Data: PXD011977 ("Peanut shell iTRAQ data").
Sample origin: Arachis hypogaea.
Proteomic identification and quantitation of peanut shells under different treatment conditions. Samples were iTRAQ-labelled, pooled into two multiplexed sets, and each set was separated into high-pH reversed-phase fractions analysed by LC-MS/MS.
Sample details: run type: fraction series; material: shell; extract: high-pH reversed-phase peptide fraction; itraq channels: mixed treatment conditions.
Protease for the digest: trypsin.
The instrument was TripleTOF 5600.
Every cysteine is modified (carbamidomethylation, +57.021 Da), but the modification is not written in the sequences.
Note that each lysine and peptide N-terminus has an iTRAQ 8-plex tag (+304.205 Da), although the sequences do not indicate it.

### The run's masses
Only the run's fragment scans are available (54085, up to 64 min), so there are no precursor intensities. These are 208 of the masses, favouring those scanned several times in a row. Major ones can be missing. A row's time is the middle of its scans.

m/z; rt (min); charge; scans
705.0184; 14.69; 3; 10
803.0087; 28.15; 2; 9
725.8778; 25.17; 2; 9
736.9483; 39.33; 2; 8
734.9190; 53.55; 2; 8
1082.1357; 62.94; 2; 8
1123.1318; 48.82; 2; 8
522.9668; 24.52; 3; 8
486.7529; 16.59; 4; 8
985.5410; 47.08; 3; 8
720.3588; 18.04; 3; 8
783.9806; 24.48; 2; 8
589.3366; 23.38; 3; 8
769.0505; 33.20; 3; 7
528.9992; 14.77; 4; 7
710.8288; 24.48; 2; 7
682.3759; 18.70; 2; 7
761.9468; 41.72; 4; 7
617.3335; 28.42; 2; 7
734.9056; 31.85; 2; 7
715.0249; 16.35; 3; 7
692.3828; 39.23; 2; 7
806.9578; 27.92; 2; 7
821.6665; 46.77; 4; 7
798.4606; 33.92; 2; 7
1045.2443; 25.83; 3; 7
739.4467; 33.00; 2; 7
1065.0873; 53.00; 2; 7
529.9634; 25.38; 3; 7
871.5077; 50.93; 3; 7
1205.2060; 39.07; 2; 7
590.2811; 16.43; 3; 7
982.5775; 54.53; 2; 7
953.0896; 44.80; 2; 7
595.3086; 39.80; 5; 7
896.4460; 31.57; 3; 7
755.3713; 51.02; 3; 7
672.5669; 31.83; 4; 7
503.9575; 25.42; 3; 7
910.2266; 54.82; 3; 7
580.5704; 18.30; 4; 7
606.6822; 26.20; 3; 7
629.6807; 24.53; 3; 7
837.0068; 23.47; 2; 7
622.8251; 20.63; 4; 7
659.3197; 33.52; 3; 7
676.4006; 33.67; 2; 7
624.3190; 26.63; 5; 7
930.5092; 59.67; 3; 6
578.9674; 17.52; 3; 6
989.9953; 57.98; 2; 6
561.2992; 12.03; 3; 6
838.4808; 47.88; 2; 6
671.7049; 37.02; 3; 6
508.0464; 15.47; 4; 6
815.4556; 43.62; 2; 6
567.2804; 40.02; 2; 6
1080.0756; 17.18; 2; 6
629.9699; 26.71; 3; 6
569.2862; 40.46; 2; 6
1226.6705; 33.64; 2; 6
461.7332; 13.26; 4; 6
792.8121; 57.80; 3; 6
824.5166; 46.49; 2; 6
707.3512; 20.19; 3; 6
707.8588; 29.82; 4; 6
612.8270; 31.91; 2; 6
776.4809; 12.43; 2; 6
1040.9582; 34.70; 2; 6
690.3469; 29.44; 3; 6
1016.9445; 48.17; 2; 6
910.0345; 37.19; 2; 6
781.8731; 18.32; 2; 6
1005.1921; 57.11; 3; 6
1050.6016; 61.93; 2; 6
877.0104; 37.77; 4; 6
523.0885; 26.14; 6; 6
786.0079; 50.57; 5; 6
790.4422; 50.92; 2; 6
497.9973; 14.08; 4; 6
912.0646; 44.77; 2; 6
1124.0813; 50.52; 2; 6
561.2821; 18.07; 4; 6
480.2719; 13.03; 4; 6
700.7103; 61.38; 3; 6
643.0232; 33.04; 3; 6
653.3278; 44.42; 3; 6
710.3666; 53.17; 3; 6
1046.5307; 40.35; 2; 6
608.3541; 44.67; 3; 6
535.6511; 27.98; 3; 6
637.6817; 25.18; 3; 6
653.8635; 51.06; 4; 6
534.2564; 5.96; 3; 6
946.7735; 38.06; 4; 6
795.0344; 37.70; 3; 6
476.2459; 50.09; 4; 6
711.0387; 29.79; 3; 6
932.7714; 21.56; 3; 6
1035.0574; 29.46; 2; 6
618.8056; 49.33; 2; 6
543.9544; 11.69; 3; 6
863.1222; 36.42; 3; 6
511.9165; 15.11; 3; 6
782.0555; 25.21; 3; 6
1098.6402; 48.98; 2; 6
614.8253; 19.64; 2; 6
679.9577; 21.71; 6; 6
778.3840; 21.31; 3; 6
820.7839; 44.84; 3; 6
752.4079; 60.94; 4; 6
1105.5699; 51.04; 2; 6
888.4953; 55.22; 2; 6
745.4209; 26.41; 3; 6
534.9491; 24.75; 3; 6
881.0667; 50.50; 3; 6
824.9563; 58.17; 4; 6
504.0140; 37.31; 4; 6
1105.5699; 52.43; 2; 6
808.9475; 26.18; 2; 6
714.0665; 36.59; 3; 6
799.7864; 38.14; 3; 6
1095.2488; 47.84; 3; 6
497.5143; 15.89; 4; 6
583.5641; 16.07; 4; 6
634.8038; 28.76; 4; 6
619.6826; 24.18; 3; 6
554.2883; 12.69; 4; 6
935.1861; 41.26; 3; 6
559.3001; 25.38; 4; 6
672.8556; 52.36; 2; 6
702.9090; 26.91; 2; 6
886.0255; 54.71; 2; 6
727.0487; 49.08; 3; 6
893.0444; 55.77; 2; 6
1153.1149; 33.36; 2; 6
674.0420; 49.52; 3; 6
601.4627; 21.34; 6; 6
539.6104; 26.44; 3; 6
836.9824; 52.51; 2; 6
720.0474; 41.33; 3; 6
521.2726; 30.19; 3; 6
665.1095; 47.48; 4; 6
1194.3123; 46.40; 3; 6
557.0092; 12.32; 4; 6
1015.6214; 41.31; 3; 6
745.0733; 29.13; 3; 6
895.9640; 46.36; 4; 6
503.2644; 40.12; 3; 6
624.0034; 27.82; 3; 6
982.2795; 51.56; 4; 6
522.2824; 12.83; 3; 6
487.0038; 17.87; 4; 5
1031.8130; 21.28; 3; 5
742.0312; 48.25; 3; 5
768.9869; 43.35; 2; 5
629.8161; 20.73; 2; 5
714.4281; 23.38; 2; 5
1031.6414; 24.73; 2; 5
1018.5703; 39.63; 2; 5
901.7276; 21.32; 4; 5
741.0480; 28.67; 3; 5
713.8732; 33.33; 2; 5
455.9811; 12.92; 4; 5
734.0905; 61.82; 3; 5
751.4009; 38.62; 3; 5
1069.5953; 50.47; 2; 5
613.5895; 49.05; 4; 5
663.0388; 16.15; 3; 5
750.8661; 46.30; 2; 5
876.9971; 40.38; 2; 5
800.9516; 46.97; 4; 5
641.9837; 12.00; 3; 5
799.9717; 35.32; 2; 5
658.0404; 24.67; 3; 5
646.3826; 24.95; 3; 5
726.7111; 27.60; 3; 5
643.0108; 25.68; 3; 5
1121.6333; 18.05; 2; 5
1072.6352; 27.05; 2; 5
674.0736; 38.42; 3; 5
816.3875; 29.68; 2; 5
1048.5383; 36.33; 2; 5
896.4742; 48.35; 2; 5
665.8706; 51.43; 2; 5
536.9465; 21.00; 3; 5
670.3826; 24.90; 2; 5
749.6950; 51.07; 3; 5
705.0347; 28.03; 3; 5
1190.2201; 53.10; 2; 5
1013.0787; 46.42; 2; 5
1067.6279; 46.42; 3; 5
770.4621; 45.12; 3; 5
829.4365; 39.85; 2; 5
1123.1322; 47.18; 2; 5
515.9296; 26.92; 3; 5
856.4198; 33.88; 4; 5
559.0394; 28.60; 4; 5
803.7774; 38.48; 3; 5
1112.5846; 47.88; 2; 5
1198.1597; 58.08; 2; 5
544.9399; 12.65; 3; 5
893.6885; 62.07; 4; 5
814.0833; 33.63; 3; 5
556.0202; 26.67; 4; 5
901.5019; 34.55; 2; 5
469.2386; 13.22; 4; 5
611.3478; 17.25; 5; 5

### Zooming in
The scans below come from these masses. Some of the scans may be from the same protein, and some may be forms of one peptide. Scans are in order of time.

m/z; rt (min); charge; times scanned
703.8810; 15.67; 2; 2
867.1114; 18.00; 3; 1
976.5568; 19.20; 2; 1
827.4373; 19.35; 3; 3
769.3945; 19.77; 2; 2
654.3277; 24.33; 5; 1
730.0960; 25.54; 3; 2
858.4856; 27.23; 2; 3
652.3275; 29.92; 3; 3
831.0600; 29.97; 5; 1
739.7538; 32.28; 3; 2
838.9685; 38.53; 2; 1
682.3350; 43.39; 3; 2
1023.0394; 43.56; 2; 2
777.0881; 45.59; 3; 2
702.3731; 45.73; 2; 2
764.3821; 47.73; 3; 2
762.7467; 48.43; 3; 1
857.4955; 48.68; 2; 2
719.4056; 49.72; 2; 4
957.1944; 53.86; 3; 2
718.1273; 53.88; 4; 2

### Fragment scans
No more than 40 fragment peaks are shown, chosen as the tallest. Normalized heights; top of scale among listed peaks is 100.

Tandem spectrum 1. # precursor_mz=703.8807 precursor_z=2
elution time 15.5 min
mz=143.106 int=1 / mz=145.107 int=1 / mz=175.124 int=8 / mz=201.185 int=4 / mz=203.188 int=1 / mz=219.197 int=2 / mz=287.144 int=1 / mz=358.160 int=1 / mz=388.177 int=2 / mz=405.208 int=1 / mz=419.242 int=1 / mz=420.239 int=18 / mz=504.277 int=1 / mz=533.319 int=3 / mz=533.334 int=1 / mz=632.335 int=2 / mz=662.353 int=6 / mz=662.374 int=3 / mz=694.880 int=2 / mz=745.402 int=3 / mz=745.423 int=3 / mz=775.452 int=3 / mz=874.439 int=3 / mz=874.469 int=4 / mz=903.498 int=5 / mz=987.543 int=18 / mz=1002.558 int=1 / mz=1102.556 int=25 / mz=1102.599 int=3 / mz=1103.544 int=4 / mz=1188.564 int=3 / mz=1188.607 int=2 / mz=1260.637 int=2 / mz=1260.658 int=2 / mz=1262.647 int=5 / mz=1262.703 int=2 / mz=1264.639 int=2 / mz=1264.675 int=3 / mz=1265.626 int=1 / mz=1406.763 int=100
First choice: DIELQVTER (confidence 0.99)
From: Clp R domain-containing protein (Ahy_A08g041178, A0A445C1V2)
Peak identities:
388.177 → y3-NH3
405.208 → y3
420.239 → b1
504.277 → y4
533.319 → b2
632.335 → y5
662.374 → b3
694.880 → precursor-H2O++
745.423 → y6
775.452 → b4
874.469 → y7
903.498 → b5
987.543 → y8
1002.558 → b6

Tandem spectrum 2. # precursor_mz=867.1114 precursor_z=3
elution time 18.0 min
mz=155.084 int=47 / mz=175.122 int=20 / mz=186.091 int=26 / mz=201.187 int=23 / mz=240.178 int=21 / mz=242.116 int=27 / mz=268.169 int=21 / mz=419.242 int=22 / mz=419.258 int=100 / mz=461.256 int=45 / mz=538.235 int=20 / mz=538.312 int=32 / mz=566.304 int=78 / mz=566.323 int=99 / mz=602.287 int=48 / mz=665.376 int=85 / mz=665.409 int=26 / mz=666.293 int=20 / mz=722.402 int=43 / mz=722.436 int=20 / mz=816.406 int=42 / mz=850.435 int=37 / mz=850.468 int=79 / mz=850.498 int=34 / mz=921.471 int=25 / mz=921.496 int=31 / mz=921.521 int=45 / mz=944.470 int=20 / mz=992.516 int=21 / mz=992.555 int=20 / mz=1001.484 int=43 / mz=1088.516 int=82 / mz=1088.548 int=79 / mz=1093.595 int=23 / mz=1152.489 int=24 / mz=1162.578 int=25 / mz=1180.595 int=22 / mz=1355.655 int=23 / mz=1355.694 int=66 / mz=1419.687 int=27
First choice: NFVGQAATSPGISGQTIQESM(ox)R (confidence 0.99)
From: 2-oxoglutarate dehydrogenase, mitochondrial (Ahy_A04g017206, A0A445DAD3)
Peak identities:
175.122 → y1
242.116 → internal-SPG
268.169 → internal-PGI
419.258 → b1
538.235 → y4
566.323 → b2
665.409 → b3
666.293 → y5
722.402 → b4
850.468 → b5
921.521 → b6
992.555 → b7
1093.595 → b8
1355.694 → y13-CH4SO
1419.687 → y13

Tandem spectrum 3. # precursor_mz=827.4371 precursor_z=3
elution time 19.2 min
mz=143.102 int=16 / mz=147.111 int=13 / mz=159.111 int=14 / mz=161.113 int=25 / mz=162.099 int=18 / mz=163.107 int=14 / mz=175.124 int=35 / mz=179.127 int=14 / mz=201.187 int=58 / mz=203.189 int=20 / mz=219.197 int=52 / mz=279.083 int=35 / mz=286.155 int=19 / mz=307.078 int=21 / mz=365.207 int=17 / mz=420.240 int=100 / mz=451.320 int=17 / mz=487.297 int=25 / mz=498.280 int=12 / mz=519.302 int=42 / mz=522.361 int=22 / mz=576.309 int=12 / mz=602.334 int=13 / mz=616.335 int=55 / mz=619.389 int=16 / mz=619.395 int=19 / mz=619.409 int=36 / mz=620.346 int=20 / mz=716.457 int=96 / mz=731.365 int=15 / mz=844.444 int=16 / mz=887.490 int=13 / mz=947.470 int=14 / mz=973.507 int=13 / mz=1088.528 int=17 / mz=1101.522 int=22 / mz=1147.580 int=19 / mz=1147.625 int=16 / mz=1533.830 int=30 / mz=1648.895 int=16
First choice: DVTPDDKQELDEALQR (confidence 0.99)
From: phosphoenolpyruvate carboxylase (Ahy_B03g066319, A0A445A3P9)
Peak identities:
286.155 → y2-NH3
420.240 → b1
487.297 → y4
519.302 → b2
602.334 → b3-H2O
616.335 → y5
620.346 → b3
731.365 → y6
844.444 → y7
947.470 → b6
973.507 → y8
1533.830 → y10
1648.895 → y11

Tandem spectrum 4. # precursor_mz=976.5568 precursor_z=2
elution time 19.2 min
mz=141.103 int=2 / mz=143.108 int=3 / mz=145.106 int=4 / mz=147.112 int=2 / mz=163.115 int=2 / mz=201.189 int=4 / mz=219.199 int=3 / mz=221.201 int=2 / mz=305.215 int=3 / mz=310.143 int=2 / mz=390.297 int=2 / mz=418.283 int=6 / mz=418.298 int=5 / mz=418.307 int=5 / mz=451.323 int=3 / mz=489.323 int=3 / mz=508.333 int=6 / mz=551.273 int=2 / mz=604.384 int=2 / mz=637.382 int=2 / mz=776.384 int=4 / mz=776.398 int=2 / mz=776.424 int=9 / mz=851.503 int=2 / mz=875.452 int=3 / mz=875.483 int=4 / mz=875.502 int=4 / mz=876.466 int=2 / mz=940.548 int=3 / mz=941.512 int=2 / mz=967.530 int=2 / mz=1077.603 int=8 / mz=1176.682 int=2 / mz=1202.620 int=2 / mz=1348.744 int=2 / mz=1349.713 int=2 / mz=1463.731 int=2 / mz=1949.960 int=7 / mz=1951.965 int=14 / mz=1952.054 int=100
First choice: IAN(deam)GDVPETIEGK (confidence 0.90)
From: Clp R domain-containing protein (Ahy_A08g041178, A0A445C1V2)
Peak identities:
305.215 → intact tag
390.297 → a1
418.298 → b1
451.323 → y1
508.333 → y2
637.382 → y3
776.398 → b5
851.503 → y5
875.483 → b6
967.530 → precursor-H2O++
1077.603 → y7
1176.682 → y8
1202.620 → b9
1348.744 → y10
1463.731 → y11

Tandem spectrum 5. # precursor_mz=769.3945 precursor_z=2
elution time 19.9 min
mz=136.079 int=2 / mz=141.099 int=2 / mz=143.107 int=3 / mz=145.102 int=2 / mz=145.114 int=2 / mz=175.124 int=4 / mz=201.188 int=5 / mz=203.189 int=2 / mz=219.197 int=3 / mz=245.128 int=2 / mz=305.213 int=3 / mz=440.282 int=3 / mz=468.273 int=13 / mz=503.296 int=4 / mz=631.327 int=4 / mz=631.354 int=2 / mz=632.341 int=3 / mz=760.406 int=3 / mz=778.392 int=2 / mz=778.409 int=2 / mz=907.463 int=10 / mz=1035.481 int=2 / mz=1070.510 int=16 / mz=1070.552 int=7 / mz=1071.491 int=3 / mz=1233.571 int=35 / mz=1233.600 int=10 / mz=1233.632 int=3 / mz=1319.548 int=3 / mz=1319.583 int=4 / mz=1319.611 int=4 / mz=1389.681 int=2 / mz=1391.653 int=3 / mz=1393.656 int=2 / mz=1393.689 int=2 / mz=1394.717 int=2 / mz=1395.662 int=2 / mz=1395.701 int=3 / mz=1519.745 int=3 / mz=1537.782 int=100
First choice: YYFQEQLSR (confidence 0.99)
From: Gamma carbonic anhydrase 1 (Ahy_B06g086132, A0A444YWV3)
Peak identities:
245.128 → y2-NH3
305.213 → intact tag
440.282 → a1
468.273 → b1
503.296 → y4
631.327 → b2
632.341 → y5
760.406 → y6
778.409 → b3
907.463 → y7
1070.510 → y8

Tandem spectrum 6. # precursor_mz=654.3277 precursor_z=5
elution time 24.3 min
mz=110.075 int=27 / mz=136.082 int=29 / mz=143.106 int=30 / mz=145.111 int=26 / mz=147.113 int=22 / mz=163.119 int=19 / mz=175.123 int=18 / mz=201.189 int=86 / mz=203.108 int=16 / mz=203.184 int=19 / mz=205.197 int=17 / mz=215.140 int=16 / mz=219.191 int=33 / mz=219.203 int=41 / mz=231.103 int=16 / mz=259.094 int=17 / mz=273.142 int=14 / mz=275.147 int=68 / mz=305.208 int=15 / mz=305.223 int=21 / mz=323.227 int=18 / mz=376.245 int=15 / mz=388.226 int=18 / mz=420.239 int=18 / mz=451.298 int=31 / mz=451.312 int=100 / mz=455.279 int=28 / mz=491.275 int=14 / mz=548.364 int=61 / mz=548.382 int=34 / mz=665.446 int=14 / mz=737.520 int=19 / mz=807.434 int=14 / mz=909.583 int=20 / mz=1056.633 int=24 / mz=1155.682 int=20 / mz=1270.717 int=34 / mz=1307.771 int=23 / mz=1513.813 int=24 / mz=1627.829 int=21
First choice: KGDFVDENNATTESDIEETLK (confidence 0.90)
From: a variant or close relative of phosphoenolpyruvate carboxylase (Ahy_B03g066319, A0A445A3P9)
Peak identities:
451.312 → y1
455.279 → b3++
665.446 → y3
737.520 → b1
1056.633 → b4
1155.682 → b5
1270.717 → b6
1513.813 → b8
1627.829 → b9

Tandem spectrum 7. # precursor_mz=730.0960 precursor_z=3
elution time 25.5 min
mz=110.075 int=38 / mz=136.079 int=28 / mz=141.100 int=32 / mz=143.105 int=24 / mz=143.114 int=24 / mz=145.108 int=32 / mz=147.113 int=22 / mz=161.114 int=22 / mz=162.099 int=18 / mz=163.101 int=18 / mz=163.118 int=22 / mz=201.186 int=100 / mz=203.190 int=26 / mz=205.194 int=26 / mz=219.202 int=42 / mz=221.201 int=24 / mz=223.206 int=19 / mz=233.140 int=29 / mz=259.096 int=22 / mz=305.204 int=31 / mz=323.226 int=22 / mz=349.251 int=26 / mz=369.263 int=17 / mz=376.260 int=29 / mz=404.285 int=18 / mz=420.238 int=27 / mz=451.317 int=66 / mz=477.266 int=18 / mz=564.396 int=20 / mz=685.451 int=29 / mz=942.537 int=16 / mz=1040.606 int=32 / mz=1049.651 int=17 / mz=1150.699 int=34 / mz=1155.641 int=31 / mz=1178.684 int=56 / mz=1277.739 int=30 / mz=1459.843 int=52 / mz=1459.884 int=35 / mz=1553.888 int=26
First choice: KSPQEVFEALK (confidence 0.98)
From: phosphoenolpyruvate carboxylase (Ahy_B03g066319, A0A445A3P9)
Peak identities:
369.263 → b1++
451.317 → y1
564.396 → y2
1049.651 → b4
1150.699 → a5
1178.684 → b5
1553.888 → b8

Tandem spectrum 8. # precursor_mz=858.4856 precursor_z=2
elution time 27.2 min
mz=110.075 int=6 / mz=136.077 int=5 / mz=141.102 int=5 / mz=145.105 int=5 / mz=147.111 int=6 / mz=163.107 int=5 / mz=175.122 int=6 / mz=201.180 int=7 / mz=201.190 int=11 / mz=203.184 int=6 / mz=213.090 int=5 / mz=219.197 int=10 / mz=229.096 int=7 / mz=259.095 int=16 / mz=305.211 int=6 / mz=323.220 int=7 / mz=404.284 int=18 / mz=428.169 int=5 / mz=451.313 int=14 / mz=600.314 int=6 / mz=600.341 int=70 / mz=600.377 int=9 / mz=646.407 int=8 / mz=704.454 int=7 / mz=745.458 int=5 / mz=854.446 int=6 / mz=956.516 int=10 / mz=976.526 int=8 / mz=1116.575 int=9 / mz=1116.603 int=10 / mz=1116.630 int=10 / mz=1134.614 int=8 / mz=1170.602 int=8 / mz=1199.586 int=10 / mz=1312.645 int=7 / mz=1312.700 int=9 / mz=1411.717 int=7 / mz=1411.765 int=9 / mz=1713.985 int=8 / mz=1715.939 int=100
First choice: VLENLGADPTNIR (confidence 0.99)
From: Clp R domain-containing protein (Ahy_A08g041178, A0A445C1V2)
Peak identities:
175.122 → y1
404.284 → b1
600.314 → y11++
600.341 → y5
646.407 → b3
956.516 → y9
1116.630 → b8
1199.586 → y11
1312.700 → y12
1411.717 → b11-NH3

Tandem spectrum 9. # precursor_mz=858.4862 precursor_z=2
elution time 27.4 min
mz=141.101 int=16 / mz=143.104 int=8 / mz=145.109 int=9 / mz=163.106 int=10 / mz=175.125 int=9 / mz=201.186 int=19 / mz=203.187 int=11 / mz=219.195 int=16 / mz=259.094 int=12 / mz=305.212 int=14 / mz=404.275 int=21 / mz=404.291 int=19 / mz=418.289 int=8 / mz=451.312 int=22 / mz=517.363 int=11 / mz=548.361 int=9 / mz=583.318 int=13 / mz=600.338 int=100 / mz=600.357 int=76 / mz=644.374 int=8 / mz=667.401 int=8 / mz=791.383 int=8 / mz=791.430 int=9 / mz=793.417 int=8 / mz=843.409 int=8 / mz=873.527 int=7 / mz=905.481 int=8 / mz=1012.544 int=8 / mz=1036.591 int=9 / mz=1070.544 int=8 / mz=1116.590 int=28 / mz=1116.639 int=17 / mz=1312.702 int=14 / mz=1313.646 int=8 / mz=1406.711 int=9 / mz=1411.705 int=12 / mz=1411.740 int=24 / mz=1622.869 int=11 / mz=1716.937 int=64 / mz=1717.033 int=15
The same precursor as scan 8 and at about the same time. The peaks in common include scan 8's b1, b8, y5 and y12.
First choice: VLENLGADPTNIR (confidence 0.90)
From: Clp R domain-containing protein (Ahy_A08g041178, A0A445C1V2)
Peak identities:
305.212 → intact tag
404.275 → b1
517.363 → b2
583.318 → y5-NH3
600.338 → y5
843.409 → y8
873.527 → b5
1070.544 → y10
1116.639 → b8
1312.702 → y12
1411.740 → b11-NH3

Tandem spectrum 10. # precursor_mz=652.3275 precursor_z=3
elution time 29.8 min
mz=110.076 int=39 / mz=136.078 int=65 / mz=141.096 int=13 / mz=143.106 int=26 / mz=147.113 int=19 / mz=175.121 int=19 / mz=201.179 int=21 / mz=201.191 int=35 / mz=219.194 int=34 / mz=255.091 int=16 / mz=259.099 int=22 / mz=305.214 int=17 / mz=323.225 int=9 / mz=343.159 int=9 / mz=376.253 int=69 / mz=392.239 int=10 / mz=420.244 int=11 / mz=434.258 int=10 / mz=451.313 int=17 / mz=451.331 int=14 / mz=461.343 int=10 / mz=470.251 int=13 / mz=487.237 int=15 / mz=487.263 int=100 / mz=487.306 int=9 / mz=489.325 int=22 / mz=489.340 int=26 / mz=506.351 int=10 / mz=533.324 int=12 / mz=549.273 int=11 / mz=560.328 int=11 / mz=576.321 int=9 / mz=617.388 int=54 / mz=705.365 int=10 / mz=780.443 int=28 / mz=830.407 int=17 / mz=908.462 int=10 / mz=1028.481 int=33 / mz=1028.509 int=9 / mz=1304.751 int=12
First choice: ALQYFPTVEDPNTR (confidence 0.99)
From: AP-2 complex subunit alpha (Ahy_A08g039418, A0A445BW90)
Peak identities:
136.078 → imm(Y)
175.121 → y1
305.214 → intact tag
376.253 → b1
461.343 → a2
487.263 → y4
489.340 → b2
617.388 → b3
780.443 → b4
830.407 → y7
1028.509 → y9

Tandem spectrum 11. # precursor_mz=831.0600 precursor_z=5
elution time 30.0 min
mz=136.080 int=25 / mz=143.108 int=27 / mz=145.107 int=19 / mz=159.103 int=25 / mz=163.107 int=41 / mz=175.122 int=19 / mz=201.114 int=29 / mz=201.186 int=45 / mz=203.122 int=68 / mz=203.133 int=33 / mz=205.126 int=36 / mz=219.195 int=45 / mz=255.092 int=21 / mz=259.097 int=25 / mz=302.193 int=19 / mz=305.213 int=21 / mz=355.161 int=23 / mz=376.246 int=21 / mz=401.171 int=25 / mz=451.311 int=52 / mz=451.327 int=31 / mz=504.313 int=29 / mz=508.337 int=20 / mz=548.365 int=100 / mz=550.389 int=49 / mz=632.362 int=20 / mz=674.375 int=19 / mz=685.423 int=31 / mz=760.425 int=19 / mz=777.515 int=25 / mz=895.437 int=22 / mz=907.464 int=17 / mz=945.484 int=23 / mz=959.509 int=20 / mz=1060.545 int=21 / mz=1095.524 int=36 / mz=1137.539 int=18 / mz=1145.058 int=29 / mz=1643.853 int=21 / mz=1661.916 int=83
First choice: AQQQAQTSNALVVQDQRPAN(deam)GAPPLSVGQLNLVK via the M+1 peak (confidence 0.35); alternatively AQQQAQTSNALVVQDQRPANGAPPLSVGQLNLVK via the M+2 peak (confidence 0.10); alternatively AQQQAQTSN(deam)ALVVQDQRPANGAPPLSVGQLNLVK via the M+1 peak (confidence 0.05)
From: AP-2 complex subunit alpha (Ahy_A08g039418, A0A445BW90), if the peptide is right
Peak identities under the best match:
305.213 → intact tag
376.246 → b1
451.311 → y1
504.313 → b2
550.389 → y2
632.362 → b3
760.425 → b4
777.515 → y4
959.509 → b6

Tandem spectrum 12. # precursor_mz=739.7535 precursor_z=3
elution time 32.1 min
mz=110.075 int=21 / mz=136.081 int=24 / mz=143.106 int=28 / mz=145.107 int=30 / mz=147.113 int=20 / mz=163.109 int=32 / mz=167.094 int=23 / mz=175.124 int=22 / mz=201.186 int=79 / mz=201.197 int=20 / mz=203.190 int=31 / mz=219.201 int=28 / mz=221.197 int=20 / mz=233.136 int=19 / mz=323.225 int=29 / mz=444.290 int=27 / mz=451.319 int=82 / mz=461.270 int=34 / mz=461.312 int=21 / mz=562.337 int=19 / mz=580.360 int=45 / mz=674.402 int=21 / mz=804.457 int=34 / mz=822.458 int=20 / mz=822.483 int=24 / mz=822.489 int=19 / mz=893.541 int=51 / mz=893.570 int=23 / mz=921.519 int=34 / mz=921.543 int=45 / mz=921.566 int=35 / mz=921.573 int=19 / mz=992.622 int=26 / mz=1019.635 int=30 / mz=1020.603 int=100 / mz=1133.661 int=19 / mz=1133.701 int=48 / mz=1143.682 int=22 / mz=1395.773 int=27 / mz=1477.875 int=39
First choice: RPYTVVLFDEIEK (confidence 0.99)
From: Clp R domain-containing protein (Ahy_A08g041178, A0A445C1V2)
Peak identities:
451.319 → y1
461.270 → b5++
461.312 → b1
580.360 → y2
804.457 → b4-H2O
822.483 → b4
822.489 → y4
921.543 → b5
992.622 → a6
1020.603 → b6
1133.701 → b7
1395.773 → b9

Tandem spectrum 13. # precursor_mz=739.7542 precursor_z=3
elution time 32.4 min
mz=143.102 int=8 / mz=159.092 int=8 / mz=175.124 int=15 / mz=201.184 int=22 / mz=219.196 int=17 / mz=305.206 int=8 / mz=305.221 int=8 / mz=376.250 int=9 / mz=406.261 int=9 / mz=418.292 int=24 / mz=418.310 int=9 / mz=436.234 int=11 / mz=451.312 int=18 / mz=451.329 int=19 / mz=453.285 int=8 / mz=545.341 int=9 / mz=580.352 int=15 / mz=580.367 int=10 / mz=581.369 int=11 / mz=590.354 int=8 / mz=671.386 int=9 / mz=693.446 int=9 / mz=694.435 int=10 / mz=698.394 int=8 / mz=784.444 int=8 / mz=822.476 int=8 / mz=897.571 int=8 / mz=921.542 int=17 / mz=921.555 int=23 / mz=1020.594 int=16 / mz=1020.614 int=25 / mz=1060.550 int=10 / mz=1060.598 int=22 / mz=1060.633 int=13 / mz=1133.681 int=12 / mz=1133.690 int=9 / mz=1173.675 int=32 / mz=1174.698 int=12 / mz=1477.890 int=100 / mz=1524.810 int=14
Same precursor as scan 12 and at about the same time. The peaks in common include scan 12's b4, b5, b6, b7, y1 and y2.
First choice: RPYTVVLFDEIEK (confidence 0.98)
From: Clp R domain-containing protein (Ahy_A08g041178, A0A445C1V2)
Peak identities:
451.312 → y1
580.367 → y2
693.446 → y3
698.394 → b9++
822.476 → b4
921.542 → b5
1020.614 → b6
1133.690 → b7
1524.810 → b10

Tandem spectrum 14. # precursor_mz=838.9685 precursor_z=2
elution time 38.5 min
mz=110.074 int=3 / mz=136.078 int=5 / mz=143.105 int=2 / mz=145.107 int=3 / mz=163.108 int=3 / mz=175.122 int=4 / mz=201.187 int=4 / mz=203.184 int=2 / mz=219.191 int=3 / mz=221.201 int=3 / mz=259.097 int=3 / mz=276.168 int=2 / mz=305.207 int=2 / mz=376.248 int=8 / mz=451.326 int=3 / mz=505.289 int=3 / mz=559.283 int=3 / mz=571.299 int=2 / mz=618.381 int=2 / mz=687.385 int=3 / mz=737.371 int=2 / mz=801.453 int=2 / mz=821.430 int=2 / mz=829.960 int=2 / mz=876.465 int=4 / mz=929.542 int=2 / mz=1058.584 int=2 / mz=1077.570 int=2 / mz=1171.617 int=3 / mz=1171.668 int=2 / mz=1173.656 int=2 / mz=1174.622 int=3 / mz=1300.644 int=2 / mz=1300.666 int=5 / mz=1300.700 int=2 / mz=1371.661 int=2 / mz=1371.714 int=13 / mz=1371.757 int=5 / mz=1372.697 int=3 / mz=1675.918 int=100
First choice: AELEEIVHYLR via the M+1 peak (confidence 0.99)
From: C2H2-type domain-containing protein (Ahy_A07g033220, A0A445C8I5)
Peak identities:
110.074 → imm(H)
136.078 → imm(Y)
175.122 → y1
376.248 → b1
505.289 → b2
571.299 → y4-NH3
618.381 → b3
687.385 → y5
829.960 → precursor-NH3++
876.465 → b5
929.542 → y7
1058.584 → y8
1171.668 → y9
1300.700 → y10

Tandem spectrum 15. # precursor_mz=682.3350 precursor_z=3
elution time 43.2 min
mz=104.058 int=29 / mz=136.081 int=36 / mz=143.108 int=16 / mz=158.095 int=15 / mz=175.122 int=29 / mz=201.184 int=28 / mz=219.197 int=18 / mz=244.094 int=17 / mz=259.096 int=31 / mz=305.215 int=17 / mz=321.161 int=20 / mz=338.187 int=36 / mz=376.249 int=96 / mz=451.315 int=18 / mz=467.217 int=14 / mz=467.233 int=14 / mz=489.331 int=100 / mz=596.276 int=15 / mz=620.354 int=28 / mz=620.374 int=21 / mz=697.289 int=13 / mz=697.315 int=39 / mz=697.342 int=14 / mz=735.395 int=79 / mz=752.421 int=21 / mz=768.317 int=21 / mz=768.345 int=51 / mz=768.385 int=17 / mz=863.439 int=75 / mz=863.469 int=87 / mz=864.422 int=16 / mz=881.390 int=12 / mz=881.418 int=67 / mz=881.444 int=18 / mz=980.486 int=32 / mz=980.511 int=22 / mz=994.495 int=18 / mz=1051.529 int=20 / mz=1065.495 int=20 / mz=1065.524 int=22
First choice: ALMDQMAVIATEEYR (confidence 0.99)
From: phosphoenolpyruvate carboxylase (Ahy_B03g066319, A0A445A3P9)
Peak identities:
158.095 → y1-NH3
175.122 → y1
244.094 → internal-DQ
305.215 → intact tag
321.161 → y2-NH3
338.187 → y2
376.249 → b1
467.233 → y3
489.331 → b2
596.276 → y4
620.374 → b3
697.315 → y5
735.395 → b4
768.345 → y6
863.439 → y7-H2O
863.469 → b5
864.422 → y7-NH3
881.444 → y7
980.511 → y8
994.495 → b6
1051.529 → y9
1065.524 → b7

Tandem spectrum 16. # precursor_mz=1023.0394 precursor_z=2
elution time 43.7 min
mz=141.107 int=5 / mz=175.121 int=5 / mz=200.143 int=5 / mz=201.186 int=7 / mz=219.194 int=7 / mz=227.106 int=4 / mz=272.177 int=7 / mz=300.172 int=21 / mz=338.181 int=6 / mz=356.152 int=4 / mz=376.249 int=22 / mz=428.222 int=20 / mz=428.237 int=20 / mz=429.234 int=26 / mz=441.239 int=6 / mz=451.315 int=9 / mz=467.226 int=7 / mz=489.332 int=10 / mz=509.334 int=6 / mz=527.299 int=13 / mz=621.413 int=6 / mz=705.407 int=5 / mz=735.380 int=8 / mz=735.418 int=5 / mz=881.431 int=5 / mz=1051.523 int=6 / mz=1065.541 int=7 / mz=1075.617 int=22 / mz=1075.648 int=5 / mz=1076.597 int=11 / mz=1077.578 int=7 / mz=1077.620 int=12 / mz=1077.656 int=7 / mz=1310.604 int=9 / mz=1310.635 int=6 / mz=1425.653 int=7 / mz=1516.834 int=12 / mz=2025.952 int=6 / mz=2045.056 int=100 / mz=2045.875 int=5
The same neutral mass as scan 15, in a different charge state and at about the same time. Shared peaks include scan 15's b1, b2, b7, y1, y2, y3, y7 and y9.
First choice: ALMDQMAVIATEEYR (confidence 0.99)
From: phosphoenolpyruvate carboxylase (Ahy_B03g066319, A0A445A3P9)
Peak identities:
175.121 → y1
338.181 → y2
376.249 → b1
467.226 → y3
489.332 → b2
881.431 → y7
1051.523 → y9
1065.541 → b7
1310.635 → y11
1425.653 → y12

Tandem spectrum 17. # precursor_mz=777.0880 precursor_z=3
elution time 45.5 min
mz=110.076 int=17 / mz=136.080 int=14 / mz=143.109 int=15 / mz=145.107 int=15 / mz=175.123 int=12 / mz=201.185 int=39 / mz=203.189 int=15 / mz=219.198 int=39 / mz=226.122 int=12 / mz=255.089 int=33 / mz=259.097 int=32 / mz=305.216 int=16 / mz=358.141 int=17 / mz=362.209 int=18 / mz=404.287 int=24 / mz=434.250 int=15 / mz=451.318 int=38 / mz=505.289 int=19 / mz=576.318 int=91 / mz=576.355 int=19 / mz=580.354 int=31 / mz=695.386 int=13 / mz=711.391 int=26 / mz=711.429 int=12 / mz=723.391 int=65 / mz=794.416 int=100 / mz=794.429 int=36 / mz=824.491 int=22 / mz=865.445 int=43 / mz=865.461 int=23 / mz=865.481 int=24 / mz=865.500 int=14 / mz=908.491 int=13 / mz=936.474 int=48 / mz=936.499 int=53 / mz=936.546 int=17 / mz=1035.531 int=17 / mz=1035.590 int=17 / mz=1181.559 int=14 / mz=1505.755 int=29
First choice: EAAFAAAVLGDNALMEK (confidence 0.99)
From: Uncharacterized protein (Ahy_B06g080848, A0A444YJA2)
Peak identities:
434.250 → b1
451.318 → y1
505.289 → b2
576.318 → b3
580.354 → y2
711.391 → y3
723.391 → b4
794.429 → b5
824.491 → y4
865.481 → b6
936.499 → b7
1035.590 → b8
1505.755 → b13

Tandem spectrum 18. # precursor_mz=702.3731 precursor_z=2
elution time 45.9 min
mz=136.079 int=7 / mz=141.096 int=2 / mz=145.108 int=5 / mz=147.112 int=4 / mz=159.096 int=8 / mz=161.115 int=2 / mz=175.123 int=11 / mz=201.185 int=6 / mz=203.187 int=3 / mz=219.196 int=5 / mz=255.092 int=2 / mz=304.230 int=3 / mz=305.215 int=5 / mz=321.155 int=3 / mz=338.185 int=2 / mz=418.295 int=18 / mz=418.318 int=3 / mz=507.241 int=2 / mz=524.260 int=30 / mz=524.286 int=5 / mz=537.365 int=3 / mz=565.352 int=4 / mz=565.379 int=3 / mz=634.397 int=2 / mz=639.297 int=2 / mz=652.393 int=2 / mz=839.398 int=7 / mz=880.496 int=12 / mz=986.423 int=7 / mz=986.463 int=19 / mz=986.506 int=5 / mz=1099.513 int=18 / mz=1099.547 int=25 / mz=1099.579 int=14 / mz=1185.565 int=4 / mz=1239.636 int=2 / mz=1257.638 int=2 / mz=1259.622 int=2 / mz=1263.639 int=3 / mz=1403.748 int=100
First choice: LFSIDWYR (confidence 0.90)
From: phosphoenolpyruvate carboxylase (Ahy_B03g066319, A0A445A3P9)
Peak identities:
321.155 → y2-NH3
338.185 → y2
418.295 → b1
507.241 → y3-NH3
524.260 → y3
537.365 → a2
565.352 → b2
634.397 → b3-H2O
639.297 → y4
652.393 → b3
839.398 → y6
880.496 → b5
986.463 → y7
1403.748 → precursor

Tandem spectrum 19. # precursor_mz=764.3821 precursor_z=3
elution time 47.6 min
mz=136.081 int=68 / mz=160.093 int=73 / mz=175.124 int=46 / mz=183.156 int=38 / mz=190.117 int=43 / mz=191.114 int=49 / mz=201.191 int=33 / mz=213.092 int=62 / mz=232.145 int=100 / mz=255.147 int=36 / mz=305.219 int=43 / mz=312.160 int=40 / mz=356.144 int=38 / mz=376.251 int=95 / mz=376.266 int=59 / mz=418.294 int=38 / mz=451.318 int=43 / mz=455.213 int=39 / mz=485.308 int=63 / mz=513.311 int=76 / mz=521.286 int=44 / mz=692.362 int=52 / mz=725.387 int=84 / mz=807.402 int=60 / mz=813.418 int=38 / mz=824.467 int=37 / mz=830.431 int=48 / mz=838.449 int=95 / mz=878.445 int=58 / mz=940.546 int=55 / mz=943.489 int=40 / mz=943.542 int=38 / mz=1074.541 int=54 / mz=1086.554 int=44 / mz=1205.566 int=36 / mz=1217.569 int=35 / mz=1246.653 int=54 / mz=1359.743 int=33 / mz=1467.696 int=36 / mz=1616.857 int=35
First choice: AHPDVFN(deam)MMLQILEDGR (confidence 0.70)
From: Clp R domain-containing protein (Ahy_A08g041178, A0A445C1V2), if the peptide is right
Peak identities:
376.251 → b1
485.308 → a2
513.311 → b2
725.387 → b4
813.418 → y7-NH3
824.467 → b5
830.431 → y7
1074.541 → y9
1086.554 → b7
1217.569 → b8
1467.696 → y12

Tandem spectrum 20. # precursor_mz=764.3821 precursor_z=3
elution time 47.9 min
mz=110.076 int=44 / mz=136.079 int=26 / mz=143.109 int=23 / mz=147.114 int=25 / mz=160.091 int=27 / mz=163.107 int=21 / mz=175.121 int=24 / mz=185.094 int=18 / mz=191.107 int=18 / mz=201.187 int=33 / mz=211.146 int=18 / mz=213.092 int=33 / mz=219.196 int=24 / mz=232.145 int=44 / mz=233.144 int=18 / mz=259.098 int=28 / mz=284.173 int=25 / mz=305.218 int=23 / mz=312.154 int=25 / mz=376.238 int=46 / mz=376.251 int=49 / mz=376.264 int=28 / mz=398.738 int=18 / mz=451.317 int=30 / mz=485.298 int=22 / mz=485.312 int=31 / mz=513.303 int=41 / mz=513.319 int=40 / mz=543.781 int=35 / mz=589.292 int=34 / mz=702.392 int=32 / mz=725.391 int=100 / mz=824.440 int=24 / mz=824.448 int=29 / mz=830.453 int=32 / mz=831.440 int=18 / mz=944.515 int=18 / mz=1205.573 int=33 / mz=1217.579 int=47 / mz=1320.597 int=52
First choice: AHPDVFN(deam)MMLQILEDGR (confidence 0.85); alternatively AHPDVFNMMLQ(deam)ILEDGR (confidence 0.05)
From: Clp R domain-containing protein (Ahy_A08g041178, A0A445C1V2)
Peak identities under the best match:
175.121 → y1
312.154 → internal-PDV
376.251 → b1
485.312 → a2
513.303 → b2
543.781 → b7++
589.292 → y5
702.392 → y6
725.391 → b4
824.448 → b5
1217.579 → b8

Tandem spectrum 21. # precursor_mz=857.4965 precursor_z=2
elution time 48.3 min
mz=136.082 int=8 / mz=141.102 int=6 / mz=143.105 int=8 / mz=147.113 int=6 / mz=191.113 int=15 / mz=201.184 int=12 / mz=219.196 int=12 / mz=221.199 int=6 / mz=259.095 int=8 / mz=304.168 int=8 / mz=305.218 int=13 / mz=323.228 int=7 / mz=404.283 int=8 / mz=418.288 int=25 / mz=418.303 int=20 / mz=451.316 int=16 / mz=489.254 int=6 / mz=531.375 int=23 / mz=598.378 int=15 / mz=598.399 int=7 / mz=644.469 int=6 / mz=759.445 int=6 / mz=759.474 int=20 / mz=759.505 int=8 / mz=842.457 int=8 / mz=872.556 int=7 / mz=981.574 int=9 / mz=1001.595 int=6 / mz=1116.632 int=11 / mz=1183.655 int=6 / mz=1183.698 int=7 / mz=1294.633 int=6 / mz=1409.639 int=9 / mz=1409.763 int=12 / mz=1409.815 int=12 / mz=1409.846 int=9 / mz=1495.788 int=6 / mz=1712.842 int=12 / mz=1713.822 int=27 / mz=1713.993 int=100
First choice: LILDIEDFK (confidence 0.99)
From: a variant or close relative of biotin carboxylase (Ahy_A03g013369, A0A445DVB4)
Peak identities:
418.303 → b1
451.316 → y1
531.375 → b2
598.378 → y2
644.469 → b3
759.505 → b4
842.457 → y4
1116.632 → b7
1183.655 → y7

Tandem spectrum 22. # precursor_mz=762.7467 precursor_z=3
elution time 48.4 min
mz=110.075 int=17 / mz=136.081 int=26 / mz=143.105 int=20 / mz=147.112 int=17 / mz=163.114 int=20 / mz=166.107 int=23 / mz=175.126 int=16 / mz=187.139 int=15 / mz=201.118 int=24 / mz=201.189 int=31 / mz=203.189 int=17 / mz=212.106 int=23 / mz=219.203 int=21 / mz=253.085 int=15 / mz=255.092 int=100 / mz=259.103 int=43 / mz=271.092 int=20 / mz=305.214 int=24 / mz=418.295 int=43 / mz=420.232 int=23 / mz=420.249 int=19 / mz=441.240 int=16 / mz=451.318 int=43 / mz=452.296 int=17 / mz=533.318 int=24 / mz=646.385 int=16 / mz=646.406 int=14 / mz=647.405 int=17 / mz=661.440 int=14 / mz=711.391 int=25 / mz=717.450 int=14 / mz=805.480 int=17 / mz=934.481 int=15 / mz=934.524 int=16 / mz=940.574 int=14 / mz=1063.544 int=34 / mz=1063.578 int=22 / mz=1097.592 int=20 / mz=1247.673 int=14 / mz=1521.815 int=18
First choice: LNSSVEELAQTVMEK (confidence 0.99)
From: NADPH-dependent pterin aldehyde reductase (DS421_19g654290, A0A6B9VA96)
Peak identities:
305.214 → intact tag
418.295 → b1
451.318 → y1
711.391 → y3
805.480 → b5
934.524 → b6
1063.544 → b7
1247.673 → b9

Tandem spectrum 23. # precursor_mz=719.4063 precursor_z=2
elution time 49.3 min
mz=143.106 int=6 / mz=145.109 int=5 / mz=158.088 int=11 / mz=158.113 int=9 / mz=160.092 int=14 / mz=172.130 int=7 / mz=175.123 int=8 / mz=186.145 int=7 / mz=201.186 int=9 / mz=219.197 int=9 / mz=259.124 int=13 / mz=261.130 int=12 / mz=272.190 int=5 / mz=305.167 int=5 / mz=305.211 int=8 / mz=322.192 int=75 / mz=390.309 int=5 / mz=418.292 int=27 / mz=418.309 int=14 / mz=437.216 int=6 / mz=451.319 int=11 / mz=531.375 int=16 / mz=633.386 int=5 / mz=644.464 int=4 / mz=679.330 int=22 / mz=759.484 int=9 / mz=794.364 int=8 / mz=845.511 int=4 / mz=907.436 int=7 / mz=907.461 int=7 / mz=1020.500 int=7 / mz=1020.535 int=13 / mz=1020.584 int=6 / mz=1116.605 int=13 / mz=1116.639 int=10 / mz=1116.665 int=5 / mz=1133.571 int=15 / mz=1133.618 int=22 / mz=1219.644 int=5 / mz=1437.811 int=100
First choice: LILDIEDFR (confidence 0.99)
From: biotin carboxylase (Ahy_A03g013369, A0A445DVB4)
Peak identities:
305.211 → intact tag
322.192 → y2
390.309 → a1
418.292 → b1
437.216 → y3
531.375 → b2
644.464 → b3
679.330 → y5
759.484 → b4
794.364 → y6
907.461 → y7
1020.535 → y8
1116.639 → b7
1437.811 → precursor

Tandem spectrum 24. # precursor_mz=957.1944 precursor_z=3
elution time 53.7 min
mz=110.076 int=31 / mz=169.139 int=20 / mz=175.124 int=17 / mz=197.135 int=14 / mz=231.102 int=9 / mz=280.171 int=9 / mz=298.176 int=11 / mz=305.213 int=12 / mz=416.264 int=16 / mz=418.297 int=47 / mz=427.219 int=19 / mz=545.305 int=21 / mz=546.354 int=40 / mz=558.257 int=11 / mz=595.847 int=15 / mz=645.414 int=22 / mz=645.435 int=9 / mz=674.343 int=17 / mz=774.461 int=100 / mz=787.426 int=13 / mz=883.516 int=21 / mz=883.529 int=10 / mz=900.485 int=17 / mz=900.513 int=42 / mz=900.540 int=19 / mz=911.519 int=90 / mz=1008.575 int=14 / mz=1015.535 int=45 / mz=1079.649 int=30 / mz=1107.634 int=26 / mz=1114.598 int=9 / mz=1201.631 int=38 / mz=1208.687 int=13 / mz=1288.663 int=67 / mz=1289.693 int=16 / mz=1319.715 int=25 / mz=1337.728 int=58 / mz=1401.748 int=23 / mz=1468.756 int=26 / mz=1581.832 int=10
First choice: IQVEHPVTEMISSVDLIEEQIR (confidence 0.99)
From: biotin carboxylase (Ahy_A03g013369, A0A445DVB4)
Peak identities:
298.176 → internal-PVT
305.213 → intact tag
416.264 → y3
418.297 → b1
427.219 → internal-PVTE
545.305 → y4
546.354 → b2
558.257 → internal-PVTEM
595.847 → b8-H2O++
645.414 → b3
674.343 → y5
774.461 → b4
787.426 → y6
883.529 → a5
900.513 → y7
911.519 → b5
1008.575 → b6
1015.535 → y8
1079.649 → a7
1107.634 → b7
1114.598 → y9
1201.631 → y10
1208.687 → b8
1288.663 → y11
1319.715 → b9-H2O
1337.728 → b9
1401.748 → y12
1468.756 → b10
1581.832 → b11

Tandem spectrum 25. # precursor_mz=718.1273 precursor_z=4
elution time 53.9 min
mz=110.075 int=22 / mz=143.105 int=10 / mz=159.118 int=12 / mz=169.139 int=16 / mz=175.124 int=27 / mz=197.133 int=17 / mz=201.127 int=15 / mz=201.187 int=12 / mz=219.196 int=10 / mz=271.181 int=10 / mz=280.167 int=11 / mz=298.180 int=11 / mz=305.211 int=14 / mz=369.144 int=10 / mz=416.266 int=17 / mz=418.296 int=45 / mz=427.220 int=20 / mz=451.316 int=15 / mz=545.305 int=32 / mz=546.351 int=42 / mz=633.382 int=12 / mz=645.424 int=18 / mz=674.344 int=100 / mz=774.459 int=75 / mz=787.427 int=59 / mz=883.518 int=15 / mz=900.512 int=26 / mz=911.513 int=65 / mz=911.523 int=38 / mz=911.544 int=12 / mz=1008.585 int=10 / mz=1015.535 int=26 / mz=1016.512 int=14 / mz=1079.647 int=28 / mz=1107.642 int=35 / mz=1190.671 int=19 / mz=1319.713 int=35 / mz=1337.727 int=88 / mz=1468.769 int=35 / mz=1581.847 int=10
Same neutral mass as scan 24, at another charge and at about the same time. Recurring here: that scan's b10, b11, y3, y4, y5, y6, y7 and y8.
First choice: IQVEHPVTEMISSVDLIEEQIR (confidence 0.99)
From: biotin carboxylase (Ahy_A03g013369, A0A445DVB4)
Peak identities:
271.181 → y2-NH3
305.211 → intact tag
416.266 → y3
418.296 → b1
427.220 → internal-PVTE
545.305 → y4
546.351 → b2
645.424 → b3
674.344 → y5
774.459 → b4
787.427 → y6
900.512 → y7
911.523 → b5
1008.585 → b6
1015.535 → y8
1079.647 → a7
1107.642 → b7
1190.671 → b8-H2O
1319.713 → b9-H2O
1337.727 → b9
1468.769 → b10
1581.847 → b11

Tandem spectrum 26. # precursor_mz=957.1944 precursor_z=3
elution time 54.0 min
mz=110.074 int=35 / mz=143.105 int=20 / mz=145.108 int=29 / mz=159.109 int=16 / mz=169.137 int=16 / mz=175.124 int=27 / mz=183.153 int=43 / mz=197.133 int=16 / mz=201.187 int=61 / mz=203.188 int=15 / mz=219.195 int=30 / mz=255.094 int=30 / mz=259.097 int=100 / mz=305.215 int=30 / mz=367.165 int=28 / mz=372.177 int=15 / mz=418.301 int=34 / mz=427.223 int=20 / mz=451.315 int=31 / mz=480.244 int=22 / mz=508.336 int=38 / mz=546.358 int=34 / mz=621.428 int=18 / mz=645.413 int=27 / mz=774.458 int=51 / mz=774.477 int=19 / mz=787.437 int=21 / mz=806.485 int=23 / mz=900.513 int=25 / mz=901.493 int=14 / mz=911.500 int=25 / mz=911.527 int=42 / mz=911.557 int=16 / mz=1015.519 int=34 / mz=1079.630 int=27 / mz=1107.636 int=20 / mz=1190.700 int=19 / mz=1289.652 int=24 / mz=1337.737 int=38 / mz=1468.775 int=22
Same precursor as scan 24 and at about the same time. Shared peaks include scan 24's b3, b4, b5, b7, b9, b10, y6 and y7.
First choice: IQVEHPVTEMISSVDLIEEQIR (confidence 0.90)
From: biotin carboxylase (Ahy_A03g013369, A0A445DVB4)
Peak identities:
305.215 → intact tag
372.177 → internal-IEE
418.301 → b1
546.358 → b2
645.413 → b3
774.458 → b4
787.437 → y6
900.513 → y7
911.527 → b5
1107.636 → b7
1190.700 → b8-H2O
1337.737 → b9
1468.775 → b10

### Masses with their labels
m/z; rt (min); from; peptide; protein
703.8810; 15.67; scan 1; DIELQVTER; Clp R domain-containing protein (A0A445C1V2)
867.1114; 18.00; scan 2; NFVGQAATSPGISGQTIQESM(ox)R; 2-oxoglutarate dehydrogenase, mitochondrial (A0A445DAD3)
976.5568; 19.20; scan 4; IAN(deam)GDVPETIEGK; Clp R domain-containing protein (A0A445C1V2)
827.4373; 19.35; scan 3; DVTPDDKQELDEALQR; phosphoenolpyruvate carboxylase (A0A445A3P9)
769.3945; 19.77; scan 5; YYFQEQLSR; Gamma carbonic anhydrase 1 (A0A444YWV3)
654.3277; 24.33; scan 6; KGDFVDENNATTESDIEETLK; a variant or close relative of phosphoenolpyruvate carboxylase (A0A445A3P9)
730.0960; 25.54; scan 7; KSPQEVFEALK; phosphoenolpyruvate carboxylase (A0A445A3P9)
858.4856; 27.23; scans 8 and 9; VLENLGADPTNIR; Clp R domain-containing protein (A0A445C1V2)
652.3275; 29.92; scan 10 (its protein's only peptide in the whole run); ALQYFPTVEDPNTR; AP-2 complex subunit alpha (A0A445BW90) (rests on one peptide)
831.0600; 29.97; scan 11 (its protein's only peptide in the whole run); AQQQAQTSNALVVQDQRPAN(deam)GAPPLSVGQLNLVK via the M+1 peak (only a guess); AP-2 complex subunit alpha (A0A445BW90), if the peptide is right (rests on one peptide)
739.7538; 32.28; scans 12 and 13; RPYTVVLFDEIEK; Clp R domain-containing protein (A0A445C1V2)
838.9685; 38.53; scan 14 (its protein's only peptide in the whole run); AELEEIVHYLR via the M+1 peak; C2H2-type domain-containing protein (A0A445C8I5) (rests on one peptide)
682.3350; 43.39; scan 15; ALMDQMAVIATEEYR; phosphoenolpyruvate carboxylase (A0A445A3P9)
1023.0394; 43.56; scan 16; ALMDQMAVIATEEYR; phosphoenolpyruvate carboxylase (A0A445A3P9)
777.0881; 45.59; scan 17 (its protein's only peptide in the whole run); EAAFAAAVLGDNALMEK; Uncharacterized protein (A0A444YJA2) (rests on one peptide)
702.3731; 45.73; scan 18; LFSIDWYR; phosphoenolpyruvate carboxylase (A0A445A3P9)
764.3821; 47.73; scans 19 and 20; AHPDVFN(deam)MMLQILEDGR (site uncertain); Clp R domain-containing protein (A0A445C1V2)
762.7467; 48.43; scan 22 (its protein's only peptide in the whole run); LNSSVEELAQTVMEK; NADPH-dependent pterin aldehyde reductase (A0A6B9VA96) (rests on one peptide)
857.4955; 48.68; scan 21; LILDIEDFK; a variant or close relative of biotin carboxylase (A0A445DVB4)
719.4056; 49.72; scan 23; LILDIEDFR; biotin carboxylase (A0A445DVB4)
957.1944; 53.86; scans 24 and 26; IQVEHPVTEMISSVDLIEEQIR; biotin carboxylase (A0A445DVB4)
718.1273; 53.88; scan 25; IQVEHPVTEMISSVDLIEEQIR; biotin carboxylase (A0A445DVB4)

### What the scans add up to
- Scans 1, 4, 8, 9, 12, 13 and 20: 5 peptides of Clp R domain-containing protein (Ahy_A08g041178, A0A445C1V2). These scans cover residues 248-260, 352-364, 742-771 and 874-882 of its 958 residues. Scan 19 may belong here too.
- Scans 3, 6, 7, 15, 16 and 18: 5 peptides of phosphoenolpyruvate carboxylase (Ahy_B03g066319, A0A445A3P9) or of its close relatives.
- Scans 21, 23, 24, 25 and 26: 3 peptides of biotin carboxylase (Ahy_A03g013369, A0A445DVB4) or of its close relatives.